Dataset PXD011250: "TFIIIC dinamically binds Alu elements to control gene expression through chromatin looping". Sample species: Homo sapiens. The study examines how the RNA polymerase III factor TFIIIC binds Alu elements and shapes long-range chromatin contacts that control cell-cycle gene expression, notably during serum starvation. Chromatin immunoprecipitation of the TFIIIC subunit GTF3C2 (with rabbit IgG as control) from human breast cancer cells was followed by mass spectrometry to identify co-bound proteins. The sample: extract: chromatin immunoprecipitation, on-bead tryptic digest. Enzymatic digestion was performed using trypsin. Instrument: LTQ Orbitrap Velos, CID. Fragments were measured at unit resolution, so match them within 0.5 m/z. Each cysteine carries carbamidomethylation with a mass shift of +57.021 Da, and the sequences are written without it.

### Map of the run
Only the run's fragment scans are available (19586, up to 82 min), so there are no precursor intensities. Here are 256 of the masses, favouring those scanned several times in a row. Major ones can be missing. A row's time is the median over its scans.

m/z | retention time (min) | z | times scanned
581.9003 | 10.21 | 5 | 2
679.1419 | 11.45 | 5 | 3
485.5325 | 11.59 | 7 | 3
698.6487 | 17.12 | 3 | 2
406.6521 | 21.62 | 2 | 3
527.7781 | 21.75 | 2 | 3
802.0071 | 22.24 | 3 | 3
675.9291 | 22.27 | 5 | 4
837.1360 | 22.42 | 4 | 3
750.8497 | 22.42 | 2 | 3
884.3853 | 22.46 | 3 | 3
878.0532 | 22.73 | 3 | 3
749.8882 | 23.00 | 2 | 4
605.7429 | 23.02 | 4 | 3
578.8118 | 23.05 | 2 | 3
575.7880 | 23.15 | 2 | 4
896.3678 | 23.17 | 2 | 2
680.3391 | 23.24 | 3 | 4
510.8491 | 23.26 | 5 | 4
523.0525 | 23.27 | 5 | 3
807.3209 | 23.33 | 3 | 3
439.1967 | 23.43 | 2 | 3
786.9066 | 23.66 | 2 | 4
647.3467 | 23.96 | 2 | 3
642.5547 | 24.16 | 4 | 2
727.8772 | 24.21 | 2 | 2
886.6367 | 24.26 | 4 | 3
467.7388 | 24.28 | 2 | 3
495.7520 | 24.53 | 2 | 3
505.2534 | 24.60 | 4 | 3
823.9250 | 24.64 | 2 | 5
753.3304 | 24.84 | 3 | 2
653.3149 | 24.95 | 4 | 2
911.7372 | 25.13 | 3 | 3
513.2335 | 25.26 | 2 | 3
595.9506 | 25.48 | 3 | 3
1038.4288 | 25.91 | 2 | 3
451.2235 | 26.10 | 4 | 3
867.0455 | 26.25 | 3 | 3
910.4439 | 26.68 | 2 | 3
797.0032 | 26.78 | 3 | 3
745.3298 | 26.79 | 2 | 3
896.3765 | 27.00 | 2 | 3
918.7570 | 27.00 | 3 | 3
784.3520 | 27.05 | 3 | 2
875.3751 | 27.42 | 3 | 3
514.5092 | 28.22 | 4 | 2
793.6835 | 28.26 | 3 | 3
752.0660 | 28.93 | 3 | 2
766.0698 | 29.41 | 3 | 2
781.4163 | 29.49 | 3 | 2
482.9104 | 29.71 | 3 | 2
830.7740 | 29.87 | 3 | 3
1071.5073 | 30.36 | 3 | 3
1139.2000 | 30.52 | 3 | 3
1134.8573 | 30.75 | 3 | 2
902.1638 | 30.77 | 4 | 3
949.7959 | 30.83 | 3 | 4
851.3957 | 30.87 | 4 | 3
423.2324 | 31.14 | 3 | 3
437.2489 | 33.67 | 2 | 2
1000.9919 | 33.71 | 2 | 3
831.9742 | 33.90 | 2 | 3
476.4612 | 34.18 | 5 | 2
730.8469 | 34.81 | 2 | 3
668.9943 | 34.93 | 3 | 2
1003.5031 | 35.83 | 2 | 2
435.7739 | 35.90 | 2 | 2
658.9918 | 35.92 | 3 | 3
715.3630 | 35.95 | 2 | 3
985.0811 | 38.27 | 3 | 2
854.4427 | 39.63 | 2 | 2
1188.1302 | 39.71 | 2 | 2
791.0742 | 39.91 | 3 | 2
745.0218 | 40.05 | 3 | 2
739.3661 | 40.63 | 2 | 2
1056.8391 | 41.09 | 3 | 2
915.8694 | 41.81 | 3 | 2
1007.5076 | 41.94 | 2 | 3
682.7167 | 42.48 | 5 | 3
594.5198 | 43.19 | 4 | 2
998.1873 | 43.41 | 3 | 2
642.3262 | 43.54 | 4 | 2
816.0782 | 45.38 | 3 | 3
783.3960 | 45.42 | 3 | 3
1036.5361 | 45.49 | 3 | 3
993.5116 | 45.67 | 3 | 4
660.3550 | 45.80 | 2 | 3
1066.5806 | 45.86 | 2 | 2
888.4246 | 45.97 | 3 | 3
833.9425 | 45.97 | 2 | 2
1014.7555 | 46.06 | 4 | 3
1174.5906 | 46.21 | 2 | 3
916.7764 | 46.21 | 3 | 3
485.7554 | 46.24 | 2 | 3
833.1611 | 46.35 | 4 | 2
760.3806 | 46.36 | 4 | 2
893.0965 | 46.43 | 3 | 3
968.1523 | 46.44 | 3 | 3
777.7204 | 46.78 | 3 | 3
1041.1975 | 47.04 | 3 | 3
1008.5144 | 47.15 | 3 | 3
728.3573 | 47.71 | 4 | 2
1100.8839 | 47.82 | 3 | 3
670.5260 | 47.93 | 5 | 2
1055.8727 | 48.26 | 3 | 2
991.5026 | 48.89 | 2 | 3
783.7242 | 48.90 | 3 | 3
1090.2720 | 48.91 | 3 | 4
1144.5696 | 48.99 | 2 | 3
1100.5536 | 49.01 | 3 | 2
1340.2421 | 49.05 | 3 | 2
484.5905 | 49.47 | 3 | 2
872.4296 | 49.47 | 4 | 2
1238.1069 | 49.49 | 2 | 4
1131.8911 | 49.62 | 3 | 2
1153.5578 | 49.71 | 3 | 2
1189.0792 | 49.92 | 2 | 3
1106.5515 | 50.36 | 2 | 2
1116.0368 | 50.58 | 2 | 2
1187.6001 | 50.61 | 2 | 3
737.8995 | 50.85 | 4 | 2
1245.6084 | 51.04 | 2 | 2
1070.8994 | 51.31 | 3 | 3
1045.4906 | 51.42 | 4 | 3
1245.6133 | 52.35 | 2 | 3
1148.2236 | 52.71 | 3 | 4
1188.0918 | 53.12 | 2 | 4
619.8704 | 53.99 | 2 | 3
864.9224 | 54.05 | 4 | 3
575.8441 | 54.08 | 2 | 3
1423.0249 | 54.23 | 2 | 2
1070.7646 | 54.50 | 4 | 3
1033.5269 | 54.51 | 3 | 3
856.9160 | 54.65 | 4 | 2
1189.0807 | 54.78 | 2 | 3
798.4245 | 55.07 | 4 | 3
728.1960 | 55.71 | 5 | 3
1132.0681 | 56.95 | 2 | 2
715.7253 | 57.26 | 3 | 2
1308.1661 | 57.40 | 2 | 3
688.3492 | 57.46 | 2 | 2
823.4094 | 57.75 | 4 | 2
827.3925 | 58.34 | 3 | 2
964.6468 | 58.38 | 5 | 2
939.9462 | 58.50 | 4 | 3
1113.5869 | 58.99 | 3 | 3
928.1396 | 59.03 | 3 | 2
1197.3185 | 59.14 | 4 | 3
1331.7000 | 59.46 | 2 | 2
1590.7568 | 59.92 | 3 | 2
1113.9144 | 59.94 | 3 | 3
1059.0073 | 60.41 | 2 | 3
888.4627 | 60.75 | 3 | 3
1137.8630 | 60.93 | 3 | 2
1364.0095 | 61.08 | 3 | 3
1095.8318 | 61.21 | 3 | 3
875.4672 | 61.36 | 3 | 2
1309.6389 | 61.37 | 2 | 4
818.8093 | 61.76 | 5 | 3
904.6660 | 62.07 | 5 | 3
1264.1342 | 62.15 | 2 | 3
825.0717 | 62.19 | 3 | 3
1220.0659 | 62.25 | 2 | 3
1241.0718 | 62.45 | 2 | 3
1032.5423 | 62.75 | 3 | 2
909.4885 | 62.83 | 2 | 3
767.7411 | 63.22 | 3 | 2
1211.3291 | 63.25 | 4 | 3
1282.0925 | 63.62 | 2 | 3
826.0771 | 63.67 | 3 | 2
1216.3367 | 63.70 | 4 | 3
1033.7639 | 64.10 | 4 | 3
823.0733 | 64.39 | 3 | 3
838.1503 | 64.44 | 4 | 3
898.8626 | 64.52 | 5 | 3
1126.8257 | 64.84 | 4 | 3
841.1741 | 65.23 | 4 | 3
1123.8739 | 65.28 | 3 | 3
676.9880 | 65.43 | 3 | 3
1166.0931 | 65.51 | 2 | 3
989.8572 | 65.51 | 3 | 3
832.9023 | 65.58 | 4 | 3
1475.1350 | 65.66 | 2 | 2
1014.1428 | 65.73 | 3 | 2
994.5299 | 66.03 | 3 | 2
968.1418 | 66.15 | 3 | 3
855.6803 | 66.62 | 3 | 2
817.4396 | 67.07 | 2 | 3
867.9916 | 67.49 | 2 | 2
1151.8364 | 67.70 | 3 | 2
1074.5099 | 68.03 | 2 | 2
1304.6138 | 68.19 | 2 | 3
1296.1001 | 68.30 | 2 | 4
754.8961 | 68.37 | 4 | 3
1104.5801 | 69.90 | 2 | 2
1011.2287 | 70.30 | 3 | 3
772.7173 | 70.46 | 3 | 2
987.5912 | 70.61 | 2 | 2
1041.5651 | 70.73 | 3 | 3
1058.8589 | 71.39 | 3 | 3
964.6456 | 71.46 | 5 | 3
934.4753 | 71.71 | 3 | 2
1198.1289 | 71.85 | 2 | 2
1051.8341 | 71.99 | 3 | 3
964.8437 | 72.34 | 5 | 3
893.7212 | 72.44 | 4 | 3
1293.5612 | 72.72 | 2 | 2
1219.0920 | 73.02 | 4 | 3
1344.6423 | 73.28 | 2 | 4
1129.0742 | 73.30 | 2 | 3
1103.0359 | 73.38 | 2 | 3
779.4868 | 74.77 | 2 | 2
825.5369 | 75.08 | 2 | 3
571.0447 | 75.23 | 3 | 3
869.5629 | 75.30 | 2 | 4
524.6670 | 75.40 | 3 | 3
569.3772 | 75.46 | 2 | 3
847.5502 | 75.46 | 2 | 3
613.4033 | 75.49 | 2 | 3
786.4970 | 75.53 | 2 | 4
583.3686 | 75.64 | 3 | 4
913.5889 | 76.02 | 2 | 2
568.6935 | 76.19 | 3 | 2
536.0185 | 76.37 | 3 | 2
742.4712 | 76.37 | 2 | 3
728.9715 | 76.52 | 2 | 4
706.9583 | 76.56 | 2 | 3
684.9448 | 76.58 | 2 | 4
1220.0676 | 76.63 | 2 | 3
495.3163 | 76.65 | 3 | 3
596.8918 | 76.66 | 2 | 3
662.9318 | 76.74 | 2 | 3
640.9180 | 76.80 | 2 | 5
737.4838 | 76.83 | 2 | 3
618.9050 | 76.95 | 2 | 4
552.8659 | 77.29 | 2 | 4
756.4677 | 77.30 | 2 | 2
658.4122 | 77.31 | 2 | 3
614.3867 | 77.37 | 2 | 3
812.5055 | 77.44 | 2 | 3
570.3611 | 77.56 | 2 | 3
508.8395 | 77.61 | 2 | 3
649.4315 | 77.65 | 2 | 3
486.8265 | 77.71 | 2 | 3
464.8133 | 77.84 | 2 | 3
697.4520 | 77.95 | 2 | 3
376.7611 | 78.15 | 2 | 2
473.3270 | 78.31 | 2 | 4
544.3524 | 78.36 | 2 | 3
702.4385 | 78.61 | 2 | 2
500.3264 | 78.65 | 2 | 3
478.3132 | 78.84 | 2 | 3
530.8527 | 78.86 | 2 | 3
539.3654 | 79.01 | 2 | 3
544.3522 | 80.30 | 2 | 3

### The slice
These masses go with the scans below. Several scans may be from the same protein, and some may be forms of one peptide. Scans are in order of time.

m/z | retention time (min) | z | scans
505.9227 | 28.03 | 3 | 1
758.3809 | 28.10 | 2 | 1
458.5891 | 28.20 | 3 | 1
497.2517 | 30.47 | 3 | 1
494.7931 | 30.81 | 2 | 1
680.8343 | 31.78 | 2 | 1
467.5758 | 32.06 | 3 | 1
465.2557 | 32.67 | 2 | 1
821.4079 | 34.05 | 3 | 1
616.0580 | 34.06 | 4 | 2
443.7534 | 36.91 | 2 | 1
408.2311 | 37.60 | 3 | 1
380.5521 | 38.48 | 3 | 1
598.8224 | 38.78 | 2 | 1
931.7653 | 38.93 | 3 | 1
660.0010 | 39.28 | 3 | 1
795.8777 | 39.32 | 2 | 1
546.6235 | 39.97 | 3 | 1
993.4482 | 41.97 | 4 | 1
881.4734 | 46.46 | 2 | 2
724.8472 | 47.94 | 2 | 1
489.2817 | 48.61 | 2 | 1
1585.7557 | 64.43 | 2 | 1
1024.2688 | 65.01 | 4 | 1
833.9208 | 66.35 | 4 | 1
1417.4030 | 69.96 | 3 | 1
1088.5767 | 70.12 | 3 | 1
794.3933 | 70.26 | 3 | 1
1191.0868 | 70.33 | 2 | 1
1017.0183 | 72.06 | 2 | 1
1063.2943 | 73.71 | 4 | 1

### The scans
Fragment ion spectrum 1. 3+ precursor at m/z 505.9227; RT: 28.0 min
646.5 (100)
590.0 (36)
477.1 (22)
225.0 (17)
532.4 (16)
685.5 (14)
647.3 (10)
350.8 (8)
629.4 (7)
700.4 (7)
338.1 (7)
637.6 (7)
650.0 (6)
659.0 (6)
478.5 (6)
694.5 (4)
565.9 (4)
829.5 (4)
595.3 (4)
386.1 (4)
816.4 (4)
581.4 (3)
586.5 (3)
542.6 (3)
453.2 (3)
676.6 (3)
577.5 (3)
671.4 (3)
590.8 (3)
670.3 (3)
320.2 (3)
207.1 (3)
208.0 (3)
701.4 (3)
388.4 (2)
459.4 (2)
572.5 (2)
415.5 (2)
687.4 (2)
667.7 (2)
First choice: SHLDSFEASRPAAK
Estimated probability: 99%
From: Coiled-coil domain-containing protein 149 (CCDC149, Q6ZUS6)
Annotated peaks: 207.1 -> b2-H2O | 225.0 -> b2 | 320.2 -> b3-H2O | 338.1 -> b3 | 350.8 -> y7^2 | 453.2 -> b4 | 477.1 -> y13^3 | 532.4 -> y10^2 | 565.9 -> b10^2 | 590.0 -> y11^2 | 629.4 -> y6 | 646.5 -> y12^2 | 650.0 -> b12^2 | 685.5 -> b13^2 | 687.4 -> b6 | 700.4 -> y7 | 701.4 -> y7 13C | 816.4 -> b7 | 829.5 -> y8

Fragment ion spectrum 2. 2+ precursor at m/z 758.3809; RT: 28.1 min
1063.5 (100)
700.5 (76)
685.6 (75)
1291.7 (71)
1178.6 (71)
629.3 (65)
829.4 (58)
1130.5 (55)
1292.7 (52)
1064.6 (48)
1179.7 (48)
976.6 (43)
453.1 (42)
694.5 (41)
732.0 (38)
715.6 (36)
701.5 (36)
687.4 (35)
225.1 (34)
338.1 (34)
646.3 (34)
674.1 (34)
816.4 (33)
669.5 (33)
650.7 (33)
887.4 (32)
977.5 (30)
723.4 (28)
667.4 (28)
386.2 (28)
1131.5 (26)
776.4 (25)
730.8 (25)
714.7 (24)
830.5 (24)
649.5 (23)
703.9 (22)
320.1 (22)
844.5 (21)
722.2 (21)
The same neutral mass as scan 1, at another charge and at about the same time. Shared peaks include scan 1's b4, b6, b7, b13^2, y6, y7, y8 and y12^2.
First choice: SHLDSFEASRPAAK
Estimated probability: 99%
From: Coiled-coil domain-containing protein 149 (CCDC149, Q6ZUS6)
Annotated peaks: 225.1 -> b2 | 320.1 -> b3-H2O | 338.1 -> b3 | 386.2 -> y4 | 453.1 -> b4 | 629.3 -> y6 | 646.3 -> y12^2 | 685.6 -> b13^2 | 687.4 -> b6 | 700.5 -> y7 | 701.5 -> y7 13C | 714.7 -> y13^2 | 816.4 -> b7 | 829.4 -> y8 | 830.5 -> y8 13C | 887.4 -> b8 | 976.6 -> y9 | 977.5 -> y9 13C | 1063.5 -> y10 | 1064.6 -> y10 13C | 1130.5 -> b10 | 1131.5 -> b10 13C | 1178.6 -> y11 | 1179.7 -> y11 13C | 1291.7 -> y12 | 1292.7 -> y12 13C

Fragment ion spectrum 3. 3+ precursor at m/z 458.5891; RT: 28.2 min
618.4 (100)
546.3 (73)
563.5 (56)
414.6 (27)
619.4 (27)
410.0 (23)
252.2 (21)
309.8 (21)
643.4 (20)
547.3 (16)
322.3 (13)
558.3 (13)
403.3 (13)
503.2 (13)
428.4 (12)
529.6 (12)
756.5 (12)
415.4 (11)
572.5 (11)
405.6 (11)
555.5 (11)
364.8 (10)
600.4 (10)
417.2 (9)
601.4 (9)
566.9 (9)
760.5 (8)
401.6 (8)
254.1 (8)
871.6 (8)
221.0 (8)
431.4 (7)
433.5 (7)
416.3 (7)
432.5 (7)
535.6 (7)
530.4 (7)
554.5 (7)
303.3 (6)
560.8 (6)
First choice: RPYEPIN[Deamidated]SIKR
Estimated probability: 99%
From: General transcription factor 3C polypeptide 2 (GTF3C2, Q8WUA4)
Annotated peaks: 252.2 -> y4^2 | 254.1 -> b2 | 303.3 -> y2 | 309.8 -> y5^2 | 322.3 -> b5^2 | 414.6 -> y7^2 | 417.2 -> b3 | 546.3 -> b4 | 547.3 -> b4 13C | 560.8 -> y9^2 | 618.4 -> y5 | 619.4 -> y5 13C | 643.4 -> b5 | 756.5 -> b6 | 871.6 -> b7

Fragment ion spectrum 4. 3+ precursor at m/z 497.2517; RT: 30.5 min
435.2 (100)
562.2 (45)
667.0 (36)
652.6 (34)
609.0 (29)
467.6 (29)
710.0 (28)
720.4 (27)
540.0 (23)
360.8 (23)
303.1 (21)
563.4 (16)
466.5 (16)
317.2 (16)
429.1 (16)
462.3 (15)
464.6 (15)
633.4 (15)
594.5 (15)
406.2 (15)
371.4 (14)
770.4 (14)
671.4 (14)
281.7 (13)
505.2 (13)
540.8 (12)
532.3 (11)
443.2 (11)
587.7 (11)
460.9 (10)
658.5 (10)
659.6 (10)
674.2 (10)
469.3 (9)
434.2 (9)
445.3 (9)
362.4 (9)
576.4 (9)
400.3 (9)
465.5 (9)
First choice: AN[Deamidated]SHFLVSAGSDRK
Estimated probability: 90%
From: General transcription factor 3C polypeptide 2 (GTF3C2, Q8WUA4)
Annotated peaks: 303.1 -> y2 | 360.8 -> y7^2 or y10^3 | 429.1 -> b8^2 | 435.2 -> y12^3 | 505.2 -> y4 | 562.2 -> y5 | 594.5 -> b12^2 | 609.0 -> y11^2 | 633.4 -> y6 | 652.6 -> y12^2 | 671.4 -> b6 | 710.0 -> y13^2 | 720.4 -> y7 | 770.4 -> b7

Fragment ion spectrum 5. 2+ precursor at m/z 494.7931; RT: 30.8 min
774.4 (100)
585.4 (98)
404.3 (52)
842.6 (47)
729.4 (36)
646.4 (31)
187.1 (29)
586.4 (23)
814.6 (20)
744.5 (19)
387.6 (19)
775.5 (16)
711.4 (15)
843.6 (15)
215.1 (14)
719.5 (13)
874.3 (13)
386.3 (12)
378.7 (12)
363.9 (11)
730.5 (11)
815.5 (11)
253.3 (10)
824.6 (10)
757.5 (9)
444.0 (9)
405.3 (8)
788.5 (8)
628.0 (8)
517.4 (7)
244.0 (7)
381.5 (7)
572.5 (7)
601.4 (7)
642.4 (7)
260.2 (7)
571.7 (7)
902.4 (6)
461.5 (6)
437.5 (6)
First choice: IRLSDGSLK
Estimated probability: 99%
From: General transcription factor 3C polypeptide 2 (GTF3C2, Q8WUA4)
Annotated peaks: 253.3 -> b2-NH3 | 386.3 -> y4-H2O | 404.3 -> y4 | 405.3 -> y4 13C | 585.4 -> b5 | 586.4 -> b5 13C | 642.4 -> b6 | 711.4 -> b7-H2O | 719.5 -> y7 | 729.4 -> b7 | 730.5 -> b7 13C | 814.6 -> a8 | 824.6 -> b8-H2O | 842.6 -> b8 | 843.6 -> b8 13C

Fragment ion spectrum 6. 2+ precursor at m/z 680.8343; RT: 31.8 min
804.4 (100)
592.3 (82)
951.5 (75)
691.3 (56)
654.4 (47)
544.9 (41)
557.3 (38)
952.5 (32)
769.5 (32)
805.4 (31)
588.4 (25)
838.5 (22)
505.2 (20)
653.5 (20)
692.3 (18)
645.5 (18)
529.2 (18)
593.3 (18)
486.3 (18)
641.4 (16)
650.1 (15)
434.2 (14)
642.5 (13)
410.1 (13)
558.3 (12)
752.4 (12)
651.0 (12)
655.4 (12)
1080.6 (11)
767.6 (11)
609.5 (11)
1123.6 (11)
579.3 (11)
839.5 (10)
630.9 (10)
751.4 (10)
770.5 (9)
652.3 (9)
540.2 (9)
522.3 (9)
Compared with scan 4, this peptide measures about 129.08 Da lighter. Moved by the same mass, divided by the ion's charge: scan 4's y11^2 to 544.9 (y10^2 here), y12^2 to 588.4 (y11^2 here), y13^2 to 645.5 (y12^2 here).
First choice: ANSHFLVSAGSDR
Estimated probability: 99%
From: General transcription factor 3C polypeptide 2 (GTF3C2, Q8WUA4)
Annotated peaks: 410.1 -> b4 | 434.2 -> y4 | 505.2 -> y5 | 529.2 -> a5 | 540.2 -> b5-NH3 | 544.9 -> y10^2 | 557.3 -> b5 | 558.3 -> b5 13C | 588.4 -> y11^2 | 592.3 -> y6 | 593.3 -> y6 13C | 645.5 -> y12^2 | 652.3 -> b6-H2O | 691.3 -> y7 | 692.3 -> y7 13C | 751.4 -> b7-H2O | 752.4 -> b7-NH3 | 769.5 -> b7 | 770.5 -> b7 13C | 804.4 -> y8 | 805.4 -> y8 13C | 951.5 -> y9 | 952.5 -> y9 13C

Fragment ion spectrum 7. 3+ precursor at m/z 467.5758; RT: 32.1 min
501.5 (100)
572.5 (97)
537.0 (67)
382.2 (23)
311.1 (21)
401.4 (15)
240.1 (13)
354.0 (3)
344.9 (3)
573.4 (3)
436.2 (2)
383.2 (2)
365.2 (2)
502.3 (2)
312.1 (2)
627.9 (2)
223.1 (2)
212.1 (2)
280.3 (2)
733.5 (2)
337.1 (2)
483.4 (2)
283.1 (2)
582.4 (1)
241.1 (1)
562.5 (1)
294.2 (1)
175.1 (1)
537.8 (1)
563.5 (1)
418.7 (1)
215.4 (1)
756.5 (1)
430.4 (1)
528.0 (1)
First choice: EQAAAELEEVRR
Estimated probability: 99%
From: Coiled-coil domain-containing protein 149 (CCDC149, Q6ZUS6)
Annotated peaks: 240.1 -> b2-H2O | 311.1 -> b3-H2O or y7^3 | 344.9 -> y5^2 | 382.2 -> b4-H2O or y10^3 | 401.4 -> y6^2 | 501.5 -> y8^2 | 537.0 -> y9^2 | 572.5 -> y10^2

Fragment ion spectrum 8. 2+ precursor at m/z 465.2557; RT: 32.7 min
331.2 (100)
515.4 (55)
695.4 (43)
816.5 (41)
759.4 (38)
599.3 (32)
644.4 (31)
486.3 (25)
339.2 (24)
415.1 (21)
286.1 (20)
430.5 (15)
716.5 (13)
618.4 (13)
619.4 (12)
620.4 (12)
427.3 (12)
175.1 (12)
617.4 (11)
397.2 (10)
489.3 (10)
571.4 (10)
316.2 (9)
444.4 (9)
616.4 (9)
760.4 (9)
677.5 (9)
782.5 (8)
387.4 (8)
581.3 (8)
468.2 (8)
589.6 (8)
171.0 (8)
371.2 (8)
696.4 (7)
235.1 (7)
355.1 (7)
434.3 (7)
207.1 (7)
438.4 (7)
First choice: LGDEAIGVR
Estimated probability: 99%
From: Coiled-coil domain-containing protein 149 (CCDC149, Q6ZUS6)
Annotated peaks: 171.0 -> b2 | 175.1 -> y1 | 286.1 -> b3 | 331.2 -> y3 | 371.2 -> y7-H2O^2 | 397.2 -> b4-H2O | 415.1 -> b4 | 444.4 -> y4 | 468.2 -> b5-H2O | 486.3 -> b5 | 515.4 -> y5 | 581.3 -> b6-H2O | 599.3 -> b6 | 644.4 -> y6 | 759.4 -> y7 | 760.4 -> y7 13C | 816.5 -> y8

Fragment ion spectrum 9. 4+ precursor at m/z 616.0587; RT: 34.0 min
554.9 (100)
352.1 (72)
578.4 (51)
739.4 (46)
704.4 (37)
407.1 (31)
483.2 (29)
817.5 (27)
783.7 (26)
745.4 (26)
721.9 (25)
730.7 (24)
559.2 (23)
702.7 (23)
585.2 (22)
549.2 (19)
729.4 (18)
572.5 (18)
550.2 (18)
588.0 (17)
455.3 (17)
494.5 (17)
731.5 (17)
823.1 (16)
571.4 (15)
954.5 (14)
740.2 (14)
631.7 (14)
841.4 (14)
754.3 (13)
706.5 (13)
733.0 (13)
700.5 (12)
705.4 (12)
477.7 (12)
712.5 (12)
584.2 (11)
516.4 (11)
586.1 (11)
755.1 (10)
First choice: LDQKEDGSKYETIHLTEEPTK
Estimated probability: 99%
From: Activity-dependent neuroprotector homeobox protein (ADNP, Q9H2P0)
Annotated peaks: 549.2 -> b14^3 | 578.4 -> y15^3 | 585.2 -> y10^2 or y5-H2O | 702.7 -> y18^3 | 704.4 -> y6 | 705.4 -> y6 13C | 729.4 -> b6 | 745.4 -> b13-H2O^2 or y19^3 | 754.3 -> b13^2 | 783.7 -> y20^3 | 817.5 -> y7 | 823.1 -> b14^2 | 954.5 -> y8

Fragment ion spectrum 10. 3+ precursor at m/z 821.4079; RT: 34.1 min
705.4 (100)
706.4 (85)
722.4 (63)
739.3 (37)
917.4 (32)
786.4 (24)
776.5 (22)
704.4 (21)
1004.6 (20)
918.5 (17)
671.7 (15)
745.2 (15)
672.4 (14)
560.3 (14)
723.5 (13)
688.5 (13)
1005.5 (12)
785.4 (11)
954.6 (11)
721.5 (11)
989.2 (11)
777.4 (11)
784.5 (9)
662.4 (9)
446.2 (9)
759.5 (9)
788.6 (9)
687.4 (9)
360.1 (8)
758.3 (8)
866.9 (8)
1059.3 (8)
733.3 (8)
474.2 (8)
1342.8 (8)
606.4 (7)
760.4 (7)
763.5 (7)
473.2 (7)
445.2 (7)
First choice: LDQKEDGSKYETIHLTEEPTK isolated at M+1
Estimated probability: 85%
From: Activity-dependent neuroprotector homeobox protein (ADNP, Q9H2P0)
Annotated peaks: 474.2 -> y4 | 687.4 -> y6-NH3 | 704.4 -> y6 | 745.2 -> y19^3 or b13-H2O^2 | 786.4 -> b7 | 866.9 -> y15^2 | 954.6 -> y8 | 989.2 -> y17^2 | 1059.3 -> b18^2

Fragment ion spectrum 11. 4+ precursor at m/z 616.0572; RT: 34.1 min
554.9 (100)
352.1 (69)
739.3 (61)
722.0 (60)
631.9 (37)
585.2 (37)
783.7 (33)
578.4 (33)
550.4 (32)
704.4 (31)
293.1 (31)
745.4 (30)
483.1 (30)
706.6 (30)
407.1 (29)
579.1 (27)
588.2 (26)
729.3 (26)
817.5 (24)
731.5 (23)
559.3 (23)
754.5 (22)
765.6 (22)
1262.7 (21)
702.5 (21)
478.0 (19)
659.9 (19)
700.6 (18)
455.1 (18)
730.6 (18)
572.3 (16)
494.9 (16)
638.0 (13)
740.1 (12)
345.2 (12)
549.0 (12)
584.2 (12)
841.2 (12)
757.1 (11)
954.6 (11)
The same precursor as scan 9 and at about the same time. The peaks in common include that scan's b6, b13^2, y6, y7, y8, y15^3, y18^3 and y20^3.
First choice: LDQKEDGSKYETIHLTEEPTK
Estimated probability: 99%
From: Activity-dependent neuroprotector homeobox protein (ADNP, Q9H2P0)
Annotated peaks: 345.2 -> y3 | 478.0 -> y8^2 | 578.4 -> y15^3 | 585.2 -> y10^2 | 659.9 -> y17^3 | 702.5 -> y18^3 | 704.4 -> y6 | 706.6 -> b18^3 | 722.0 -> y12-H2O^2 | 729.3 -> b6 | 745.4 -> b13-H2O^2 or y19^3 | 754.5 -> b13^2 | 783.7 -> y20^3 | 817.5 -> y7 | 954.6 -> y8

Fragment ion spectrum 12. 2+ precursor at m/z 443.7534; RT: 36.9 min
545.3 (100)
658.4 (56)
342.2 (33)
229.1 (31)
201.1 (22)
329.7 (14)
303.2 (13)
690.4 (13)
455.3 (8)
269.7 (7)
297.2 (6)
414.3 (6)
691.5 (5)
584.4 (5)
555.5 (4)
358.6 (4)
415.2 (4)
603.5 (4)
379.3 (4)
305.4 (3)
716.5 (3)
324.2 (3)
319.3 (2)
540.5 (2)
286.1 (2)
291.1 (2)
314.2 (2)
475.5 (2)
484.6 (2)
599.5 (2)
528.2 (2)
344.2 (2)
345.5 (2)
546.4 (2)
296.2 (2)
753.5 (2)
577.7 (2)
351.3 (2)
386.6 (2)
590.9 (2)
First choice: DLIIEQR
Estimated probability: 98%
From: Vigilin (HDLBP, Q00341)
Annotated peaks: 201.1 -> a2 | 229.1 -> b2 | 286.1 -> y2-NH3 | 303.2 -> y2 | 314.2 -> a3 | 324.2 -> b3-H2O | 329.7 -> y5^2 | 342.2 -> b3 | 414.3 -> y3-H2O | 455.3 -> b4 | 545.3 -> y4 | 546.4 -> y4 13C | 584.4 -> b5 | 658.4 -> y5 | 753.5 -> y6-H2O

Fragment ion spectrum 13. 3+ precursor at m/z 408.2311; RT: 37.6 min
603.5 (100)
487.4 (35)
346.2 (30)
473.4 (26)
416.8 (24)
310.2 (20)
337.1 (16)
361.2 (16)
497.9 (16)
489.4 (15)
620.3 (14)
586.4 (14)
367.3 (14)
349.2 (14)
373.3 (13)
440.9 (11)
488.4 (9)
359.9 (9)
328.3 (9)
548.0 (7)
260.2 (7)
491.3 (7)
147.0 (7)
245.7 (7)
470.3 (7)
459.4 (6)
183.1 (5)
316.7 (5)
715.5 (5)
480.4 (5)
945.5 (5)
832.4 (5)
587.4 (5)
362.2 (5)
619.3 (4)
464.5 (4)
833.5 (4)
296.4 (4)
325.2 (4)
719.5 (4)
First choice: QLHEEVNLLK
Estimated probability: 99%
From: Coiled-coil domain-containing protein 149 (CCDC149, Q6ZUS6)
Annotated peaks: 147.0 -> y1 | 260.2 -> y2 | 310.2 -> b5-H2O^2 | 349.2 -> y6-H2O^2 | 359.9 -> b6-H2O^2 or y9-H2O^3 | 361.2 -> b3-H2O | 373.3 -> y3 | 416.8 -> b7-H2O^2 | 470.3 -> y4-NH3 | 473.4 -> b8-H2O^2 | 480.4 -> a4 | 487.4 -> y4 | 488.4 -> y4 13C | 548.0 -> y9^2 | 586.4 -> y5 | 587.4 -> y5 13C | 619.3 -> b5-H2O | 715.5 -> y6 | 832.4 -> b7-H2O | 945.5 -> b8-H2O

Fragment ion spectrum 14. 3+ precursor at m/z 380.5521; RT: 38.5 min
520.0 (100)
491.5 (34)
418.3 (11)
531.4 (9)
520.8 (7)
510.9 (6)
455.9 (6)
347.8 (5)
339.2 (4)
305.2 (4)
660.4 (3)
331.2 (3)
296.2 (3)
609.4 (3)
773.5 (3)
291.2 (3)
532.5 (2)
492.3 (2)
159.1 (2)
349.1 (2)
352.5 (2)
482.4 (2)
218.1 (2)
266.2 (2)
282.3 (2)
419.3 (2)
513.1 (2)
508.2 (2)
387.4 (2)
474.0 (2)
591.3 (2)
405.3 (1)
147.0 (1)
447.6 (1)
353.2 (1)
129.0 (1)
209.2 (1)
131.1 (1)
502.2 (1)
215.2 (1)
First choice: TGAHLELSLAK
Estimated probability: 99%
From: Vigilin (HDLBP, Q00341)
Annotated peaks: 159.1 -> b2 | 296.2 -> b6-H2O^2 | 305.2 -> b6^2 | 331.2 -> y3 | 339.2 -> a4 | 349.1 -> b4-H2O | 418.3 -> y4 | 419.3 -> y4 13C | 455.9 -> y8^2 | 491.5 -> y9^2 | 510.9 -> y10-H2O^2 | 520.0 -> y10^2 | 531.4 -> y5 | 532.5 -> y5 13C | 609.4 -> b6 | 660.4 -> y6 | 773.5 -> y7

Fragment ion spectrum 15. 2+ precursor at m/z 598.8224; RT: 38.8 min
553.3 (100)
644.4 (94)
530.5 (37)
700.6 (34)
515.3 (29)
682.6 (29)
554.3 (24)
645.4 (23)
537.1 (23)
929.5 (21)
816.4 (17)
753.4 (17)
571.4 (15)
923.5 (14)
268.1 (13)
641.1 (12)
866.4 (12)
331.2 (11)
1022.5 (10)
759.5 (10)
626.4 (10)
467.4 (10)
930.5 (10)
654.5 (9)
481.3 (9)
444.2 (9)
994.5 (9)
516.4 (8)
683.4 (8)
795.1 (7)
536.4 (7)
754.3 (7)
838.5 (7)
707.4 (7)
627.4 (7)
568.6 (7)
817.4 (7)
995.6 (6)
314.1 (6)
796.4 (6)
Against scan 8, the neutral mass is about 267.13 Da heavier. Shared peaks include that scan's y3, y4, y5, y6, y7 and y8. Moved by the same mass: that scan's b3 to 553.3 (b5 here), b5 to 753.4 (b7 here), b6 to 866.4 (b8 here).
First choice: [Gln->pyro-Glu]-QRLGDEAIGVR
Estimated probability: 99%
From: Coiled-coil domain-containing protein 149 (CCDC149, Q6ZUS6)
Annotated peaks: 268.1 -> b2 | 314.1 -> y3-NH3 | 331.2 -> y3 | 444.2 -> y4 | 515.3 -> y5 | 516.4 -> y5 13C | 536.4 -> b5-NH3 | 553.3 -> b5 | 554.3 -> b5 13C | 626.4 -> y6-H2O | 644.4 -> y6 | 645.4 -> y6 13C | 753.4 -> b7 | 754.3 -> b7 13C | 759.5 -> y7 | 816.4 -> y8 | 817.4 -> y8 13C | 838.5 -> a8 | 866.4 -> b8 | 923.5 -> b9 | 929.5 -> y9 | 930.5 -> y9 13C | 994.5 -> a10 | 1022.5 -> b10

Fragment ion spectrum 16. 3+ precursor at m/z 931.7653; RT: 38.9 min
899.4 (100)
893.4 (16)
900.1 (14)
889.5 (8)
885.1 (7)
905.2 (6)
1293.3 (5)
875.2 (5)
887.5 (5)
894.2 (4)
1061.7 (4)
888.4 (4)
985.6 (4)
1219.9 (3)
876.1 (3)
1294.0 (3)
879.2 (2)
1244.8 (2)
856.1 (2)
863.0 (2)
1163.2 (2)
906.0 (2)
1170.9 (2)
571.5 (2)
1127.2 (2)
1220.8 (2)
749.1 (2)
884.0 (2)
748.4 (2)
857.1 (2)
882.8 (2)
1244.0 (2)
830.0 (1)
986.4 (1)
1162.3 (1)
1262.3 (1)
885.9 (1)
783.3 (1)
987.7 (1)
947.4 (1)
First choice: AHFNAMFQPSS[Phospho]PTRRPGFSPTSHR
Estimated probability: 80%
Other contenders: AHFNAMFQPS[Phospho]SPTRRPGFSPTSHR [15%]
The peaks do not settle the modification site.
From: General transcription factor 3C polypeptide 2 (GTF3C2, Q8WUA4)
Annotated peaks (top candidate): 856.1 -> b15-H3PO4^2 | 899.4 -> precursor-H3PO4^3 | 985.6 -> y9 | 986.4 -> y9 13C | 1061.7 -> y18^2 | 1219.9 -> y21^2 | 1293.3 -> y22^2

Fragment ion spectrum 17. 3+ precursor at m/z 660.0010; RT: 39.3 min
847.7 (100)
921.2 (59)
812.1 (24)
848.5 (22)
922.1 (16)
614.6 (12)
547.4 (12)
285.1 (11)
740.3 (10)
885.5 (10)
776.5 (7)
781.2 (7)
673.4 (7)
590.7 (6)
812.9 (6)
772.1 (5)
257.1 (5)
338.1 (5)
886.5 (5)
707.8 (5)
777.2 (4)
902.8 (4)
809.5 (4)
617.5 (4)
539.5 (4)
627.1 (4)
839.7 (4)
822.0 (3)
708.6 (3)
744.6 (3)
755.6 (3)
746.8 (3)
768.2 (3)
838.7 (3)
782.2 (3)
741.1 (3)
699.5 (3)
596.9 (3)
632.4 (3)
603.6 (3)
First choice: HFAAHEREDLVQQLER
Estimated probability: 99%
From: Coiled-coil domain-containing protein 149 (CCDC149, Q6ZUS6)
Annotated peaks: 257.1 -> a2 | 285.1 -> b2 | 547.4 -> b9^2 | 614.6 -> y15^3 | 673.4 -> y5 | 776.5 -> y12^2 | 812.1 -> y13^2 | 847.7 -> y14^2 | 885.5 -> y7 | 886.5 -> y7 13C | 921.2 -> y15^2

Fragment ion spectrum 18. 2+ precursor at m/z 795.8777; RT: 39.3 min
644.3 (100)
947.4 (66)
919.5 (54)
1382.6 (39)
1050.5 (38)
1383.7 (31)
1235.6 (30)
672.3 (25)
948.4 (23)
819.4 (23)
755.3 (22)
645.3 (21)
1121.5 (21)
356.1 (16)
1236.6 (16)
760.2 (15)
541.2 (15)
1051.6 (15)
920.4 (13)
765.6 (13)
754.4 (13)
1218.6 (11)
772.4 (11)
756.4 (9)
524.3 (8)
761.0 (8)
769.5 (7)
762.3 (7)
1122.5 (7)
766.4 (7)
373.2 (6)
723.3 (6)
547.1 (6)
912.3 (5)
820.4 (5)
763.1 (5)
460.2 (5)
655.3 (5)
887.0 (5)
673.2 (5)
First choice: AHFNAMFQPSSPTR
Estimated probability: 99%
From: General transcription factor 3C polypeptide 2 (GTF3C2, Q8WUA4)
Annotated peaks: 356.1 -> b3 | 373.2 -> y3 | 460.2 -> y4 | 524.3 -> b5-NH3 | 541.2 -> b5 | 547.1 -> y5 | 644.3 -> y6 | 645.3 -> y6 13C | 655.3 -> b6-NH3 | 672.3 -> b6 | 673.2 -> b6 13C | 754.4 -> y7-H2O | 755.3 -> y7-NH3 | 756.4 -> y7-NH3 13C | 772.4 -> y7 | 819.4 -> b7 | 820.4 -> b7 13C | 919.5 -> y8 | 920.4 -> y8 13C | 947.4 -> b8 | 948.4 -> b8 13C | 1050.5 -> y9 | 1051.6 -> y9 13C | 1121.5 -> y10 | 1122.5 -> y10 13C | 1218.6 -> b11 | 1235.6 -> y11 | 1236.6 -> y11 13C | 1382.6 -> y12 | 1383.7 -> y12 13C

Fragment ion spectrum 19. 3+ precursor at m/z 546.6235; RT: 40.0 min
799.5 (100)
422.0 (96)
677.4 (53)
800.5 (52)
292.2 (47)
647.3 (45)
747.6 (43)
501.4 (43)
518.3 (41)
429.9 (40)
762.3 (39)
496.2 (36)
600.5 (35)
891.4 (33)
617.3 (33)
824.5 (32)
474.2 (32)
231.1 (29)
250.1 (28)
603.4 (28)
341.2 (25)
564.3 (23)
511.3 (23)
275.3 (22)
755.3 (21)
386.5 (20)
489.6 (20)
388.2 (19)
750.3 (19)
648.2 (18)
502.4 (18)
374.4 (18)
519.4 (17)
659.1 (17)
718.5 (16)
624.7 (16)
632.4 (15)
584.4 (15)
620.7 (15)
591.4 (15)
First choice: RTEMEN[Deamidated]EFVLIKK
Estimated probability: 90%
From: Keratin, type II cytoskeletal 8 (KRT8, P05787) (or a close relative)
Annotated peaks: 250.1 -> y6^3 | 275.3 -> y2 | 374.4 -> y6^2 or y9^3 | 388.2 -> y3 | 496.2 -> y8^2 | 501.4 -> y4 | 502.4 -> y4 13C | 518.3 -> b4 | 519.4 -> b4 13C | 600.5 -> y5 | 647.3 -> b5 | 648.2 -> b5 13C | 747.6 -> y6 | 762.3 -> b6 | 891.4 -> b7

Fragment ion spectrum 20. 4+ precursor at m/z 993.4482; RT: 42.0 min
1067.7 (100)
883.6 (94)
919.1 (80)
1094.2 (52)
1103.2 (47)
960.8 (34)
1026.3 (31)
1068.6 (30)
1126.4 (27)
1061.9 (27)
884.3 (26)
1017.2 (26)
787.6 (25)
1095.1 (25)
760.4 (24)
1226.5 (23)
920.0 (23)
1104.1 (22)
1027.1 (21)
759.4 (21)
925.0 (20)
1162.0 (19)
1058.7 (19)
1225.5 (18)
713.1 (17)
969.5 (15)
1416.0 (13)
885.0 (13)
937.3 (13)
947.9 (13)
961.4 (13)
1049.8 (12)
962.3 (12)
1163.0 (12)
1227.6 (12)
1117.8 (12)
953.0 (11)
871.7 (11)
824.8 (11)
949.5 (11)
First choice: DGEAQKQEEDESCAAAEALTAPEDAGRPAVNSPANQSR isolated at M+1
Estimated probability: 40%
Other contenders: DGEAQKQEEDESCAAAEALTAPEDAGRPAVNSPAN[Deamidated]QSR [10%]; DGEAQKQEEDESCAAAEALTAPEDAGRPAVN[Deamidated]SPANQSR [10%]
From: Coiled-coil domain-containing protein 149 (CCDC149, Q6ZUS6), if the peptide is right
Annotated peaks (top candidate): 713.1 -> y14^2 | 759.4 -> y7 | 824.8 -> b15^2 | 883.6 -> y17^2 | 919.1 -> y18^2 | 925.0 -> b17^2 | 960.8 -> b18^2 or y19-H2O^2 | 969.5 -> y19^2 | 1017.2 -> b19^2 or y20-H2O^2 | 1026.3 -> y20^2 | 1058.7 -> b20-H2O^2 | 1061.9 -> y21^2 | 1067.7 -> b20^2 | 1094.2 -> b21-H2O^2 | 1103.2 -> b21^2 | 1126.4 -> y22^2 | 1162.0 -> y23^2 | 1416.0 -> b27^2

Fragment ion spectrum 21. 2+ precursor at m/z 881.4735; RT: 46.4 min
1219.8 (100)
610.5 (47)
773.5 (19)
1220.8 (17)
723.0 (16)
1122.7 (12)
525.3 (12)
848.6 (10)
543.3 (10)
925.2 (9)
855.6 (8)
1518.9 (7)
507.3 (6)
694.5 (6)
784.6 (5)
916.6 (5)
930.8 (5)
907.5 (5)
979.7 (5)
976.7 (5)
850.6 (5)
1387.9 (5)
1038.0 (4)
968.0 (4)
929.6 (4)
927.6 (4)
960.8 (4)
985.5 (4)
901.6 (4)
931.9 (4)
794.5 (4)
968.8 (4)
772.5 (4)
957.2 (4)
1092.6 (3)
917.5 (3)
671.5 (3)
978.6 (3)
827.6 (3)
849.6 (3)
First choice: SETGPAPPGLAIQGELPK
Estimated probability: 99%
From: Coiled-coil domain-containing protein 149 (CCDC149, Q6ZUS6)
Annotated peaks: 525.3 -> b6-H2O | 543.3 -> b6 or y5 | 610.5 -> y12^2 | 671.5 -> y6 | 694.5 -> y14^2 | 723.0 -> y15^2 | 773.5 -> y16^2 | 784.6 -> y7 | 794.5 -> b9 | 855.6 -> y8 | 907.5 -> b10 | 978.6 -> b11 | 1122.7 -> y11 | 1219.8 -> y12 | 1220.8 -> y12 13C | 1518.9 -> b16

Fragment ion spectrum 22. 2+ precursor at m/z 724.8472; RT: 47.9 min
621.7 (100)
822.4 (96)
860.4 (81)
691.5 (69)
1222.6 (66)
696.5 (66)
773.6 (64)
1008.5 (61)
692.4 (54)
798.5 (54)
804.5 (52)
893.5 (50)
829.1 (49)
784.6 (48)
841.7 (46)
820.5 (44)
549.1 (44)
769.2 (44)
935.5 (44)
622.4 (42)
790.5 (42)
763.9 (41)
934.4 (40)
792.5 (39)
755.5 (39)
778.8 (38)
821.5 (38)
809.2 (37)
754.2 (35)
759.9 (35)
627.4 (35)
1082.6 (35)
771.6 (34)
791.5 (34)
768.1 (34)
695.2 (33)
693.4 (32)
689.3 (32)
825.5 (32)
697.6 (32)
First choice: IIDVDALCMENR
Estimated probability: 90%
From: Coiled-coil domain-containing protein 149 (CCDC149, Q6ZUS6)
Annotated peaks: 549.1 -> y4 | 627.4 -> b6 | 822.4 -> y6 | 893.5 -> y7 | 1008.5 -> y8 | 1222.6 -> y10

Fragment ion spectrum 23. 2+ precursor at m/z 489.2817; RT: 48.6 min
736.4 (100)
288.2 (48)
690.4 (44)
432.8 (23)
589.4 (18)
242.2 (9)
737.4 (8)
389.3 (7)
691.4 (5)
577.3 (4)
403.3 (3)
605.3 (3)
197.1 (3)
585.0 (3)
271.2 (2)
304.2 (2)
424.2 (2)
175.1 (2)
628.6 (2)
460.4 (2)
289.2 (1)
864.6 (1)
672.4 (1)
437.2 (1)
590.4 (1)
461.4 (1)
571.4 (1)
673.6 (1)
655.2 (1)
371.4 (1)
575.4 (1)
First choice: IKFWDLR
Estimated probability: 99%
From: General transcription factor 3C polypeptide 2 (GTF3C2, Q8WUA4)
Annotated peaks: 242.2 -> b2 | 271.2 -> y2-NH3 | 288.2 -> y2 | 389.3 -> b3 | 403.3 -> y3 | 432.8 -> y6^2 | 575.4 -> b4 | 589.4 -> y4 | 590.4 -> y4 13C | 672.4 -> b5-H2O | 690.4 -> b5 | 691.4 -> b5 13C | 736.4 -> y5 | 737.4 -> y5 13C

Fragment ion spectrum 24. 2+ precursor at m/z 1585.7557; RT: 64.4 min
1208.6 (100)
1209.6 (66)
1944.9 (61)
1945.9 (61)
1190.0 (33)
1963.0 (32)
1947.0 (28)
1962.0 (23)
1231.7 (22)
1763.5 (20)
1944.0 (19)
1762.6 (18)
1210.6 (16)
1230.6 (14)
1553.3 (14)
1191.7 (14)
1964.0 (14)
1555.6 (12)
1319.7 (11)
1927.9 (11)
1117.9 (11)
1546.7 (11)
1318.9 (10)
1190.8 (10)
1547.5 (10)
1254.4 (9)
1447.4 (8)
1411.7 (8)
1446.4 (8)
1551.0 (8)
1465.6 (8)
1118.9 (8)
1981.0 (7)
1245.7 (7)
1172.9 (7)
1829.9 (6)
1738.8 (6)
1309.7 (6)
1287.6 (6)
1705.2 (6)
First choice: QLYEEEIRELQSQISDTSVVLSMDN[Deamidated]SR
Estimated probability: 50%
Other contenders: QLYEEEIRELQ[Deamidated]SQISDTSVVLSMDNSR [15%]; Q[Deamidated]LYEEEIRELQSQISDTSVVLSMDNSR [5%]
The peaks do not settle the modification site.
From: Keratin, type II cytoskeletal 8 (KRT8, P05787) (or a close relative), if the peptide is right
Annotated peaks (top candidate): 1190.0 -> y21^2 | 1191.7 -> y11-H2O | 1245.7 -> y22-H2O^2 | 1411.7 -> y13 | 1465.6 -> y25^2 | 1829.9 -> b15-NH3 | 1944.0 -> b16-H2O | 1944.9 -> b16-NH3 | 1945.9 -> b16-NH3 13C | 1962.0 -> b16 | 1981.0 -> y18

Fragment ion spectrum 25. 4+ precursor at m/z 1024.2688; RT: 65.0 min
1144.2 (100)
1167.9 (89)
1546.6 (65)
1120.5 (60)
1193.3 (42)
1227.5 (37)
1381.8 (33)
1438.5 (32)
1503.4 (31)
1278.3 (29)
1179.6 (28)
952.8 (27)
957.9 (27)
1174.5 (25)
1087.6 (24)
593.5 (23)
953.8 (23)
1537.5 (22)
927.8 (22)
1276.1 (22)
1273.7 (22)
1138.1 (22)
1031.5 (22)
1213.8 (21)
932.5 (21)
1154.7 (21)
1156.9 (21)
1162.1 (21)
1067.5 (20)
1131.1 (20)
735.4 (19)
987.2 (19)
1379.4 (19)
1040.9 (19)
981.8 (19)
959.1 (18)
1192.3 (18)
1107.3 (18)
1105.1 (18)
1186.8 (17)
First choice: no reliable match

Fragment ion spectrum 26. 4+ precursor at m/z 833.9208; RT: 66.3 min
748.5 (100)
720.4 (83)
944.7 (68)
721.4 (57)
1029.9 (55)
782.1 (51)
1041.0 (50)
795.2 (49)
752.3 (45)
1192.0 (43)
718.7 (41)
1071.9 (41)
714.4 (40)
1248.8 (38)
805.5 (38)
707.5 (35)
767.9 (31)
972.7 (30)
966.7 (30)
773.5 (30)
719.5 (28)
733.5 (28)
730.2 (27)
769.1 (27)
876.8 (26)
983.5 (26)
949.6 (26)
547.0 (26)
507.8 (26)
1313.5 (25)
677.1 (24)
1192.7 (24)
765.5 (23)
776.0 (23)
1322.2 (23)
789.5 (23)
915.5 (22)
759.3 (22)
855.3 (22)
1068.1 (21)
First choice: no reliable match

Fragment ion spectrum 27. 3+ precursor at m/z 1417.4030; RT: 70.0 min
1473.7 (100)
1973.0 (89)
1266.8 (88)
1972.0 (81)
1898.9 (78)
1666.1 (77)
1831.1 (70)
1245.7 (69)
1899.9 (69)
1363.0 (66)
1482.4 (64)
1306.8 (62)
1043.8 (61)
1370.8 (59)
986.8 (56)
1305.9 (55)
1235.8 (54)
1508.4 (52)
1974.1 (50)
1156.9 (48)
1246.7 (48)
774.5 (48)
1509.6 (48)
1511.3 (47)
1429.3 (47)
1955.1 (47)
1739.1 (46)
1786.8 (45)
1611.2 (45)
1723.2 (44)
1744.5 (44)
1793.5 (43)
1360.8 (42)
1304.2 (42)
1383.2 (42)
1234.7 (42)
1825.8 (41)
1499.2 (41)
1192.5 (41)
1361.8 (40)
First choice: LNLIHSEISNLAGFEVEAIINPTNADIDLKDDLGNTLEK isolated at M+1
Estimated probability: 25%
Other contenders: LNLIHSEISNLAGFEVEAIINPTN[Deamidated]ADIDLKDDLGNTLEK [25%]; LNLIHSEISNLAGFEVEAIIN[Deamidated]PTNADIDLKDDLGNTLEK [25%]; LNLIHSEISN[Deamidated]LAGFEVEAIINPTNADIDLKDDLGNTLEK [5%]
From: Isoform 2 of Core histone macro-H2A.1 (MACROH2A1, O75367-1), if the peptide is right
Annotated peaks (top candidate): 774.5 -> y7 | 1043.8 -> y19^2 or y29^3 | 1156.9 -> y21^2 | 1192.5 -> y22^2 | 1234.7 -> b11 | 1245.7 -> y11 | 1246.7 -> y11 13C | 1305.9 -> b12 or y24^2 | 1360.8 -> y12 | 1361.8 -> y12 13C | 1370.8 -> y25^2 | 1473.7 -> y13 | 1508.4 -> y28^2 | 1786.8 -> y33^2 | 1898.9 -> y35^2 | 1955.1 -> y36^2 | 1972.0 -> y18 | 1973.0 -> y18 13C

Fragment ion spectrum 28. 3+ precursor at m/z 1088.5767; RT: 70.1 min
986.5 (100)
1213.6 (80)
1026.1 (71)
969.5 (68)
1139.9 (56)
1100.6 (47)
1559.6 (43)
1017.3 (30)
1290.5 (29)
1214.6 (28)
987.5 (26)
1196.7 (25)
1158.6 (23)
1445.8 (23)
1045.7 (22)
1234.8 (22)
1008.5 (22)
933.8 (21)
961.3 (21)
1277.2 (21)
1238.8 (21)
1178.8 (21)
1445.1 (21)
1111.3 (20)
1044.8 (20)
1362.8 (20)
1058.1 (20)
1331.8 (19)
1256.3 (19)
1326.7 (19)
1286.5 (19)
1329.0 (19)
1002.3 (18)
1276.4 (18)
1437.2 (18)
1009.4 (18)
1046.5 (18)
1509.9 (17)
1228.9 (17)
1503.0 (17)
First choice: LNLIHSEISNLAGFEVEAIINPTNADIDLK
Estimated probability: 90%
From: Isoform 2 of Core histone macro-H2A.1 (MACROH2A1, O75367-1)
Annotated peaks: 969.5 -> b18^2 | 986.5 -> y9 | 987.5 -> y9 13C | 1017.3 -> b19-H2O^2 | 1026.1 -> b19^2 | 1100.6 -> y10 | 1139.9 -> b21^2 | 1196.7 -> y11-NH3 | 1213.6 -> y11 | 1214.6 -> y11 13C | 1234.8 -> b11 | 1238.8 -> b23^2 | 1326.7 -> y12 | 1362.8 -> b13 | 1503.0 -> b28^2 | 1559.6 -> b29^2

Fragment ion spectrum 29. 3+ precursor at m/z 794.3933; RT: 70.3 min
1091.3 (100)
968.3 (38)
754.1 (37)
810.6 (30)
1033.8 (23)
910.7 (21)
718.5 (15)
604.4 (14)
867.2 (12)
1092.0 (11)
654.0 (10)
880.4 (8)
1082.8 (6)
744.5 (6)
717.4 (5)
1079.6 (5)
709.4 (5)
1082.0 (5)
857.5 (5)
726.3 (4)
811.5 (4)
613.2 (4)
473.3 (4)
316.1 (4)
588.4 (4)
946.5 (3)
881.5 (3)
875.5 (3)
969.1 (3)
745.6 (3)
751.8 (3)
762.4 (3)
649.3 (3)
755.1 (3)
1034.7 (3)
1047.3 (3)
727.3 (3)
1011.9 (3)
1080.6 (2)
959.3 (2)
First choice: SLDMDSIIAEVKAQYEDIANR
Estimated probability: 99%
From: Keratin, type II cytoskeletal 8 (KRT8, P05787) (or a close relative)
Annotated peaks: 316.1 -> b3 | 473.3 -> y4 | 588.4 -> y5 | 604.4 -> y10^2 | 649.3 -> b6 | 654.0 -> y11^2 | 717.4 -> y6 | 718.5 -> y12^2 | 754.1 -> y13^2 | 762.4 -> b7 | 810.6 -> y14^2 | 867.2 -> y15^2 | 875.5 -> b8 | 880.4 -> y7 | 881.5 -> y7 13C | 910.7 -> y16^2 | 946.5 -> b9 | 968.3 -> y17^2 | 1033.8 -> y18^2 | 1079.6 -> y9 | 1080.6 -> y9 13C | 1082.0 -> y19-H2O^2 | 1091.3 -> y19^2

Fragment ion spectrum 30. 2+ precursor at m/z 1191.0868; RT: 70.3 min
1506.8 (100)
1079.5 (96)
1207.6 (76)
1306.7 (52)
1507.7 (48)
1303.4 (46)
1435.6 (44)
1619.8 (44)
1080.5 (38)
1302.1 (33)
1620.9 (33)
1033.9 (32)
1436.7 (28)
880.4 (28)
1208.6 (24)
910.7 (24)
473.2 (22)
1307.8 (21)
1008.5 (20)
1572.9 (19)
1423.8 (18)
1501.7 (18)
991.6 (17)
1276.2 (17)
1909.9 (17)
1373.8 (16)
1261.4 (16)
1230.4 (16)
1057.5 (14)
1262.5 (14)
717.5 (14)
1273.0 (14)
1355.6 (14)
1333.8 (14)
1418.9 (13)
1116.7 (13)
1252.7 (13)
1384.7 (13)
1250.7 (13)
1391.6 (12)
The same neutral mass as scan 29, in a different charge state and at about the same time. Recurring here: scan 29's y4, y6, y7, y9, y16^2 and y18^2.
First choice: SLDMDSIIAEVKAQYEDIANR
Estimated probability: 99%
From: Keratin, type II cytoskeletal 8 (KRT8, P05787) (or a close relative)
Annotated peaks: 473.2 -> y4 | 717.5 -> y6 | 880.4 -> y7 | 910.7 -> y16^2 | 1008.5 -> y8 | 1033.9 -> y18^2 | 1057.5 -> b10-H2O | 1079.5 -> y9 | 1080.5 -> y9 13C | 1207.6 -> y10 | 1208.6 -> y10 13C | 1306.7 -> y11 | 1307.8 -> y11 13C | 1355.6 -> b13-H2O | 1373.8 -> b13 | 1435.6 -> y12 | 1436.7 -> y12 13C | 1501.7 -> b14 | 1506.8 -> y13 | 1507.7 -> y13 13C | 1619.8 -> y14 | 1620.9 -> y14 13C

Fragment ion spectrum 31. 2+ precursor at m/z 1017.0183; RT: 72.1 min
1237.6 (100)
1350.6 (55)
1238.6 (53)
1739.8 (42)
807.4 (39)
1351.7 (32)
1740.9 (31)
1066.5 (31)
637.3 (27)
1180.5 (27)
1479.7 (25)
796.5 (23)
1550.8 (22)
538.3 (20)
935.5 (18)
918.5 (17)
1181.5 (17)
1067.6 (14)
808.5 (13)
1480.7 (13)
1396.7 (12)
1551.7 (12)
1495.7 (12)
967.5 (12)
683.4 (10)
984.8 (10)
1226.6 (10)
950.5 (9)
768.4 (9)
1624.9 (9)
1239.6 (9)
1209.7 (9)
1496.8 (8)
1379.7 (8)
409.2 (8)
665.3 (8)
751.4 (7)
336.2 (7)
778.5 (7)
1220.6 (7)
First choice: LKLEAELGN[Ammonia-loss]M[Oxidation]QGLVEDFK
Estimated probability: 25%
Other contenders: LKLEAELGNM[Oxidation]Q[Ammonia-loss]GLVEDFK [5%]
The peaks do not settle the modification site.
From: Keratin, type II cytoskeletal 8 (KRT8, P05787) (or a close relative), if the peptide is right
Annotated peaks (top candidate): 409.2 -> y3 | 538.3 -> b5-NH3 or y4 | 637.3 -> y5 | 807.4 -> y7 | 808.5 -> y7 13C | 918.5 -> y8-NH3 | 935.5 -> y8 | 1209.7 -> b11-NH3 | 1226.6 -> b11 | 1379.7 -> b13-NH3 | 1396.7 -> b13 | 1495.7 -> b14 | 1496.8 -> b14 13C | 1624.9 -> b15 | 1739.8 -> b16 | 1740.9 -> b16 13C

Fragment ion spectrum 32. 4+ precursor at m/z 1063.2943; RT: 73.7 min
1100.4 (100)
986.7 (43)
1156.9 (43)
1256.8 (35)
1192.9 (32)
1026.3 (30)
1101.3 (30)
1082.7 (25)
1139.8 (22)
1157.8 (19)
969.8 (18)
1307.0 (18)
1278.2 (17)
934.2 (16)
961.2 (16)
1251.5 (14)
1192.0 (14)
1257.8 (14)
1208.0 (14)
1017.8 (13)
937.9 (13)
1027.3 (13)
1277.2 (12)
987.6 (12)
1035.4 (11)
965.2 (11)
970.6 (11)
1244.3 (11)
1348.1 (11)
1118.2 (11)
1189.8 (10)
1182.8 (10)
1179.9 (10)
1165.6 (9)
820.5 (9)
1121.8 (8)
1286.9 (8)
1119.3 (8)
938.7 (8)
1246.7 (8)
First choice: LNLIHSEISNLAGFEVEAIINPTNADIDLKDDLGN[Deamidated]TLEK
Estimated probability: 20%
Other contenders: LN[Deamidated]LIHSEISNLAGFEVEAIINPTNADIDLKDDLGNTLEK [15%]; LNLIHSEISN[Deamidated]LAGFEVEAIINPTNADIDLKDDLGNTLEK [15%]; LNLIHSEISNLAGFEVEAIIN[Deamidated]PTNADIDLKDDLGNTLEK [15%]
The peaks do not settle the modification site.
From: Isoform 2 of Core histone macro-H2A.1 (MACROH2A1, O75367-1), if the peptide is right
Annotated peaks (top candidate): 934.2 -> b17^2 | 1026.3 -> b19^2 | 1082.7 -> b20^2 or b30^3 | 1100.4 -> y20^2 | 1121.8 -> b10 | 1139.8 -> b21^2 | 1156.9 -> y21^2 | 1192.9 -> y22^2 | 1246.7 -> y11 | 1256.8 -> y23^2 | 1307.0 -> y24^2

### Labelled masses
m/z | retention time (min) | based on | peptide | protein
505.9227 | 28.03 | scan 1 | SHLDSFEASRPAAK | CCDC149
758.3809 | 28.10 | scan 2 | SHLDSFEASRPAAK | CCDC149
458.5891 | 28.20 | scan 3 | RPYEPIN[Deamidated]SIKR | GTF3C2
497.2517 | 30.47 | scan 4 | AN[Deamidated]SHFLVSAGSDRK | GTF3C2
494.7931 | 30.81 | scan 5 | IRLSDGSLK | GTF3C2
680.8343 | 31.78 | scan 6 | ANSHFLVSAGSDR | GTF3C2
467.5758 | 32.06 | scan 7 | EQAAAELEEVRR | CCDC149
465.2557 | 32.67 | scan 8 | LGDEAIGVR | CCDC149
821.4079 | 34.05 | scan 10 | LDQKEDGSKYETIHLTEEPTK isolated at M+1 | ADNP
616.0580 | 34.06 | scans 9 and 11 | LDQKEDGSKYETIHLTEEPTK | ADNP
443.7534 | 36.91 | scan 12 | DLIIEQR | HDLBP
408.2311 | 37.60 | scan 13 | QLHEEVNLLK | CCDC149
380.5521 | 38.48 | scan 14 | TGAHLELSLAK | HDLBP
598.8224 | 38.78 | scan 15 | [Gln->pyro-Glu]-QRLGDEAIGVR | CCDC149
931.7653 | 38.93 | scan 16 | AHFNAMFQPSS[Phospho]PTRRPGFSPTSHR (site uncertain) | GTF3C2
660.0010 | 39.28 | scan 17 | HFAAHEREDLVQQLER | CCDC149
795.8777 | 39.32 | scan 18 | AHFNAMFQPSSPTR | GTF3C2
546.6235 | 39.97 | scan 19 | RTEMEN[Deamidated]EFVLIKK | KRT8 (or a close relative)
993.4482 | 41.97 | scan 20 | DGEAQKQEEDESCAAAEALTAPEDAGRPAVNSPANQSR isolated at M+1 (only a guess) | CCDC149, if the peptide is right
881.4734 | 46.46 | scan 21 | SETGPAPPGLAIQGELPK | CCDC149
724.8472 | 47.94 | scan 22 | IIDVDALCMENR | CCDC149
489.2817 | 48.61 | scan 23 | IKFWDLR | GTF3C2
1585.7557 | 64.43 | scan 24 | QLYEEEIRELQSQISDTSVVLSMDN[Deamidated]SR (uncertain) | KRT8 (or a close relative), if the peptide is right
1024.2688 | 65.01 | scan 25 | unknown | -
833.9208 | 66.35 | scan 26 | unknown | -
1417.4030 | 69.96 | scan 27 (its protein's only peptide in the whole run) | LNLIHSEISNLAGFEVEAIINPTNADIDLKDDLGNTLEK isolated at M+1 (only a guess) | MACROH2A1, if the peptide is right (rests on one peptide)
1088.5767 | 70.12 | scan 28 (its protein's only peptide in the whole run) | LNLIHSEISNLAGFEVEAIINPTNADIDLK | MACROH2A1 (rests on one peptide)
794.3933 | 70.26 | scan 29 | SLDMDSIIAEVKAQYEDIANR | KRT8 (or a close relative)
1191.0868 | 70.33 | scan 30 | SLDMDSIIAEVKAQYEDIANR | KRT8 (or a close relative)
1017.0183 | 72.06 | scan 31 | LKLEAELGN[Ammonia-loss]M[Oxidation]QGLVEDFK (only a guess) | KRT8 (or a close relative), if the peptide is right
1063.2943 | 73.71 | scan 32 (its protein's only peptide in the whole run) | LNLIHSEISNLAGFEVEAIINPTNADIDLKDDLGN[Deamidated]TLEK (only a guess) | MACROH2A1, if the peptide is right (rests on one peptide)

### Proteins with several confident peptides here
- Scans 1, 2, 7, 8, 13, 15, 17, 21 and 22: 8 peptides of Coiled-coil domain-containing protein 149 (CCDC149, Q6ZUS6). These scans cover residues 78-104, 155-166, 174-183, 401-412 and 421-452 of its 474 residues. Scan 20 may belong here too.
- Scans 3, 4, 5, 6, 16, 18 and 23: 7 peptides of General transcription factor 3C polypeptide 2 (GTF3C2, Q8WUA4). These scans cover residues 594-602, 624-655 and 883-906 of its 911 residues.
- Scans 12 and 14: 2 peptides of Vigilin (HDLBP, Q00341). These scans cover residues 111-121 and 511-517 of its 1268 residues.
- Scans 19, 29 and 30: 2 peptides of Keratin, type II cytoskeletal 8 (KRT8, P05787). These scans cover residues 186-198 and 253-273 of its 483 residues. Scans 24 and 31 may belong here too.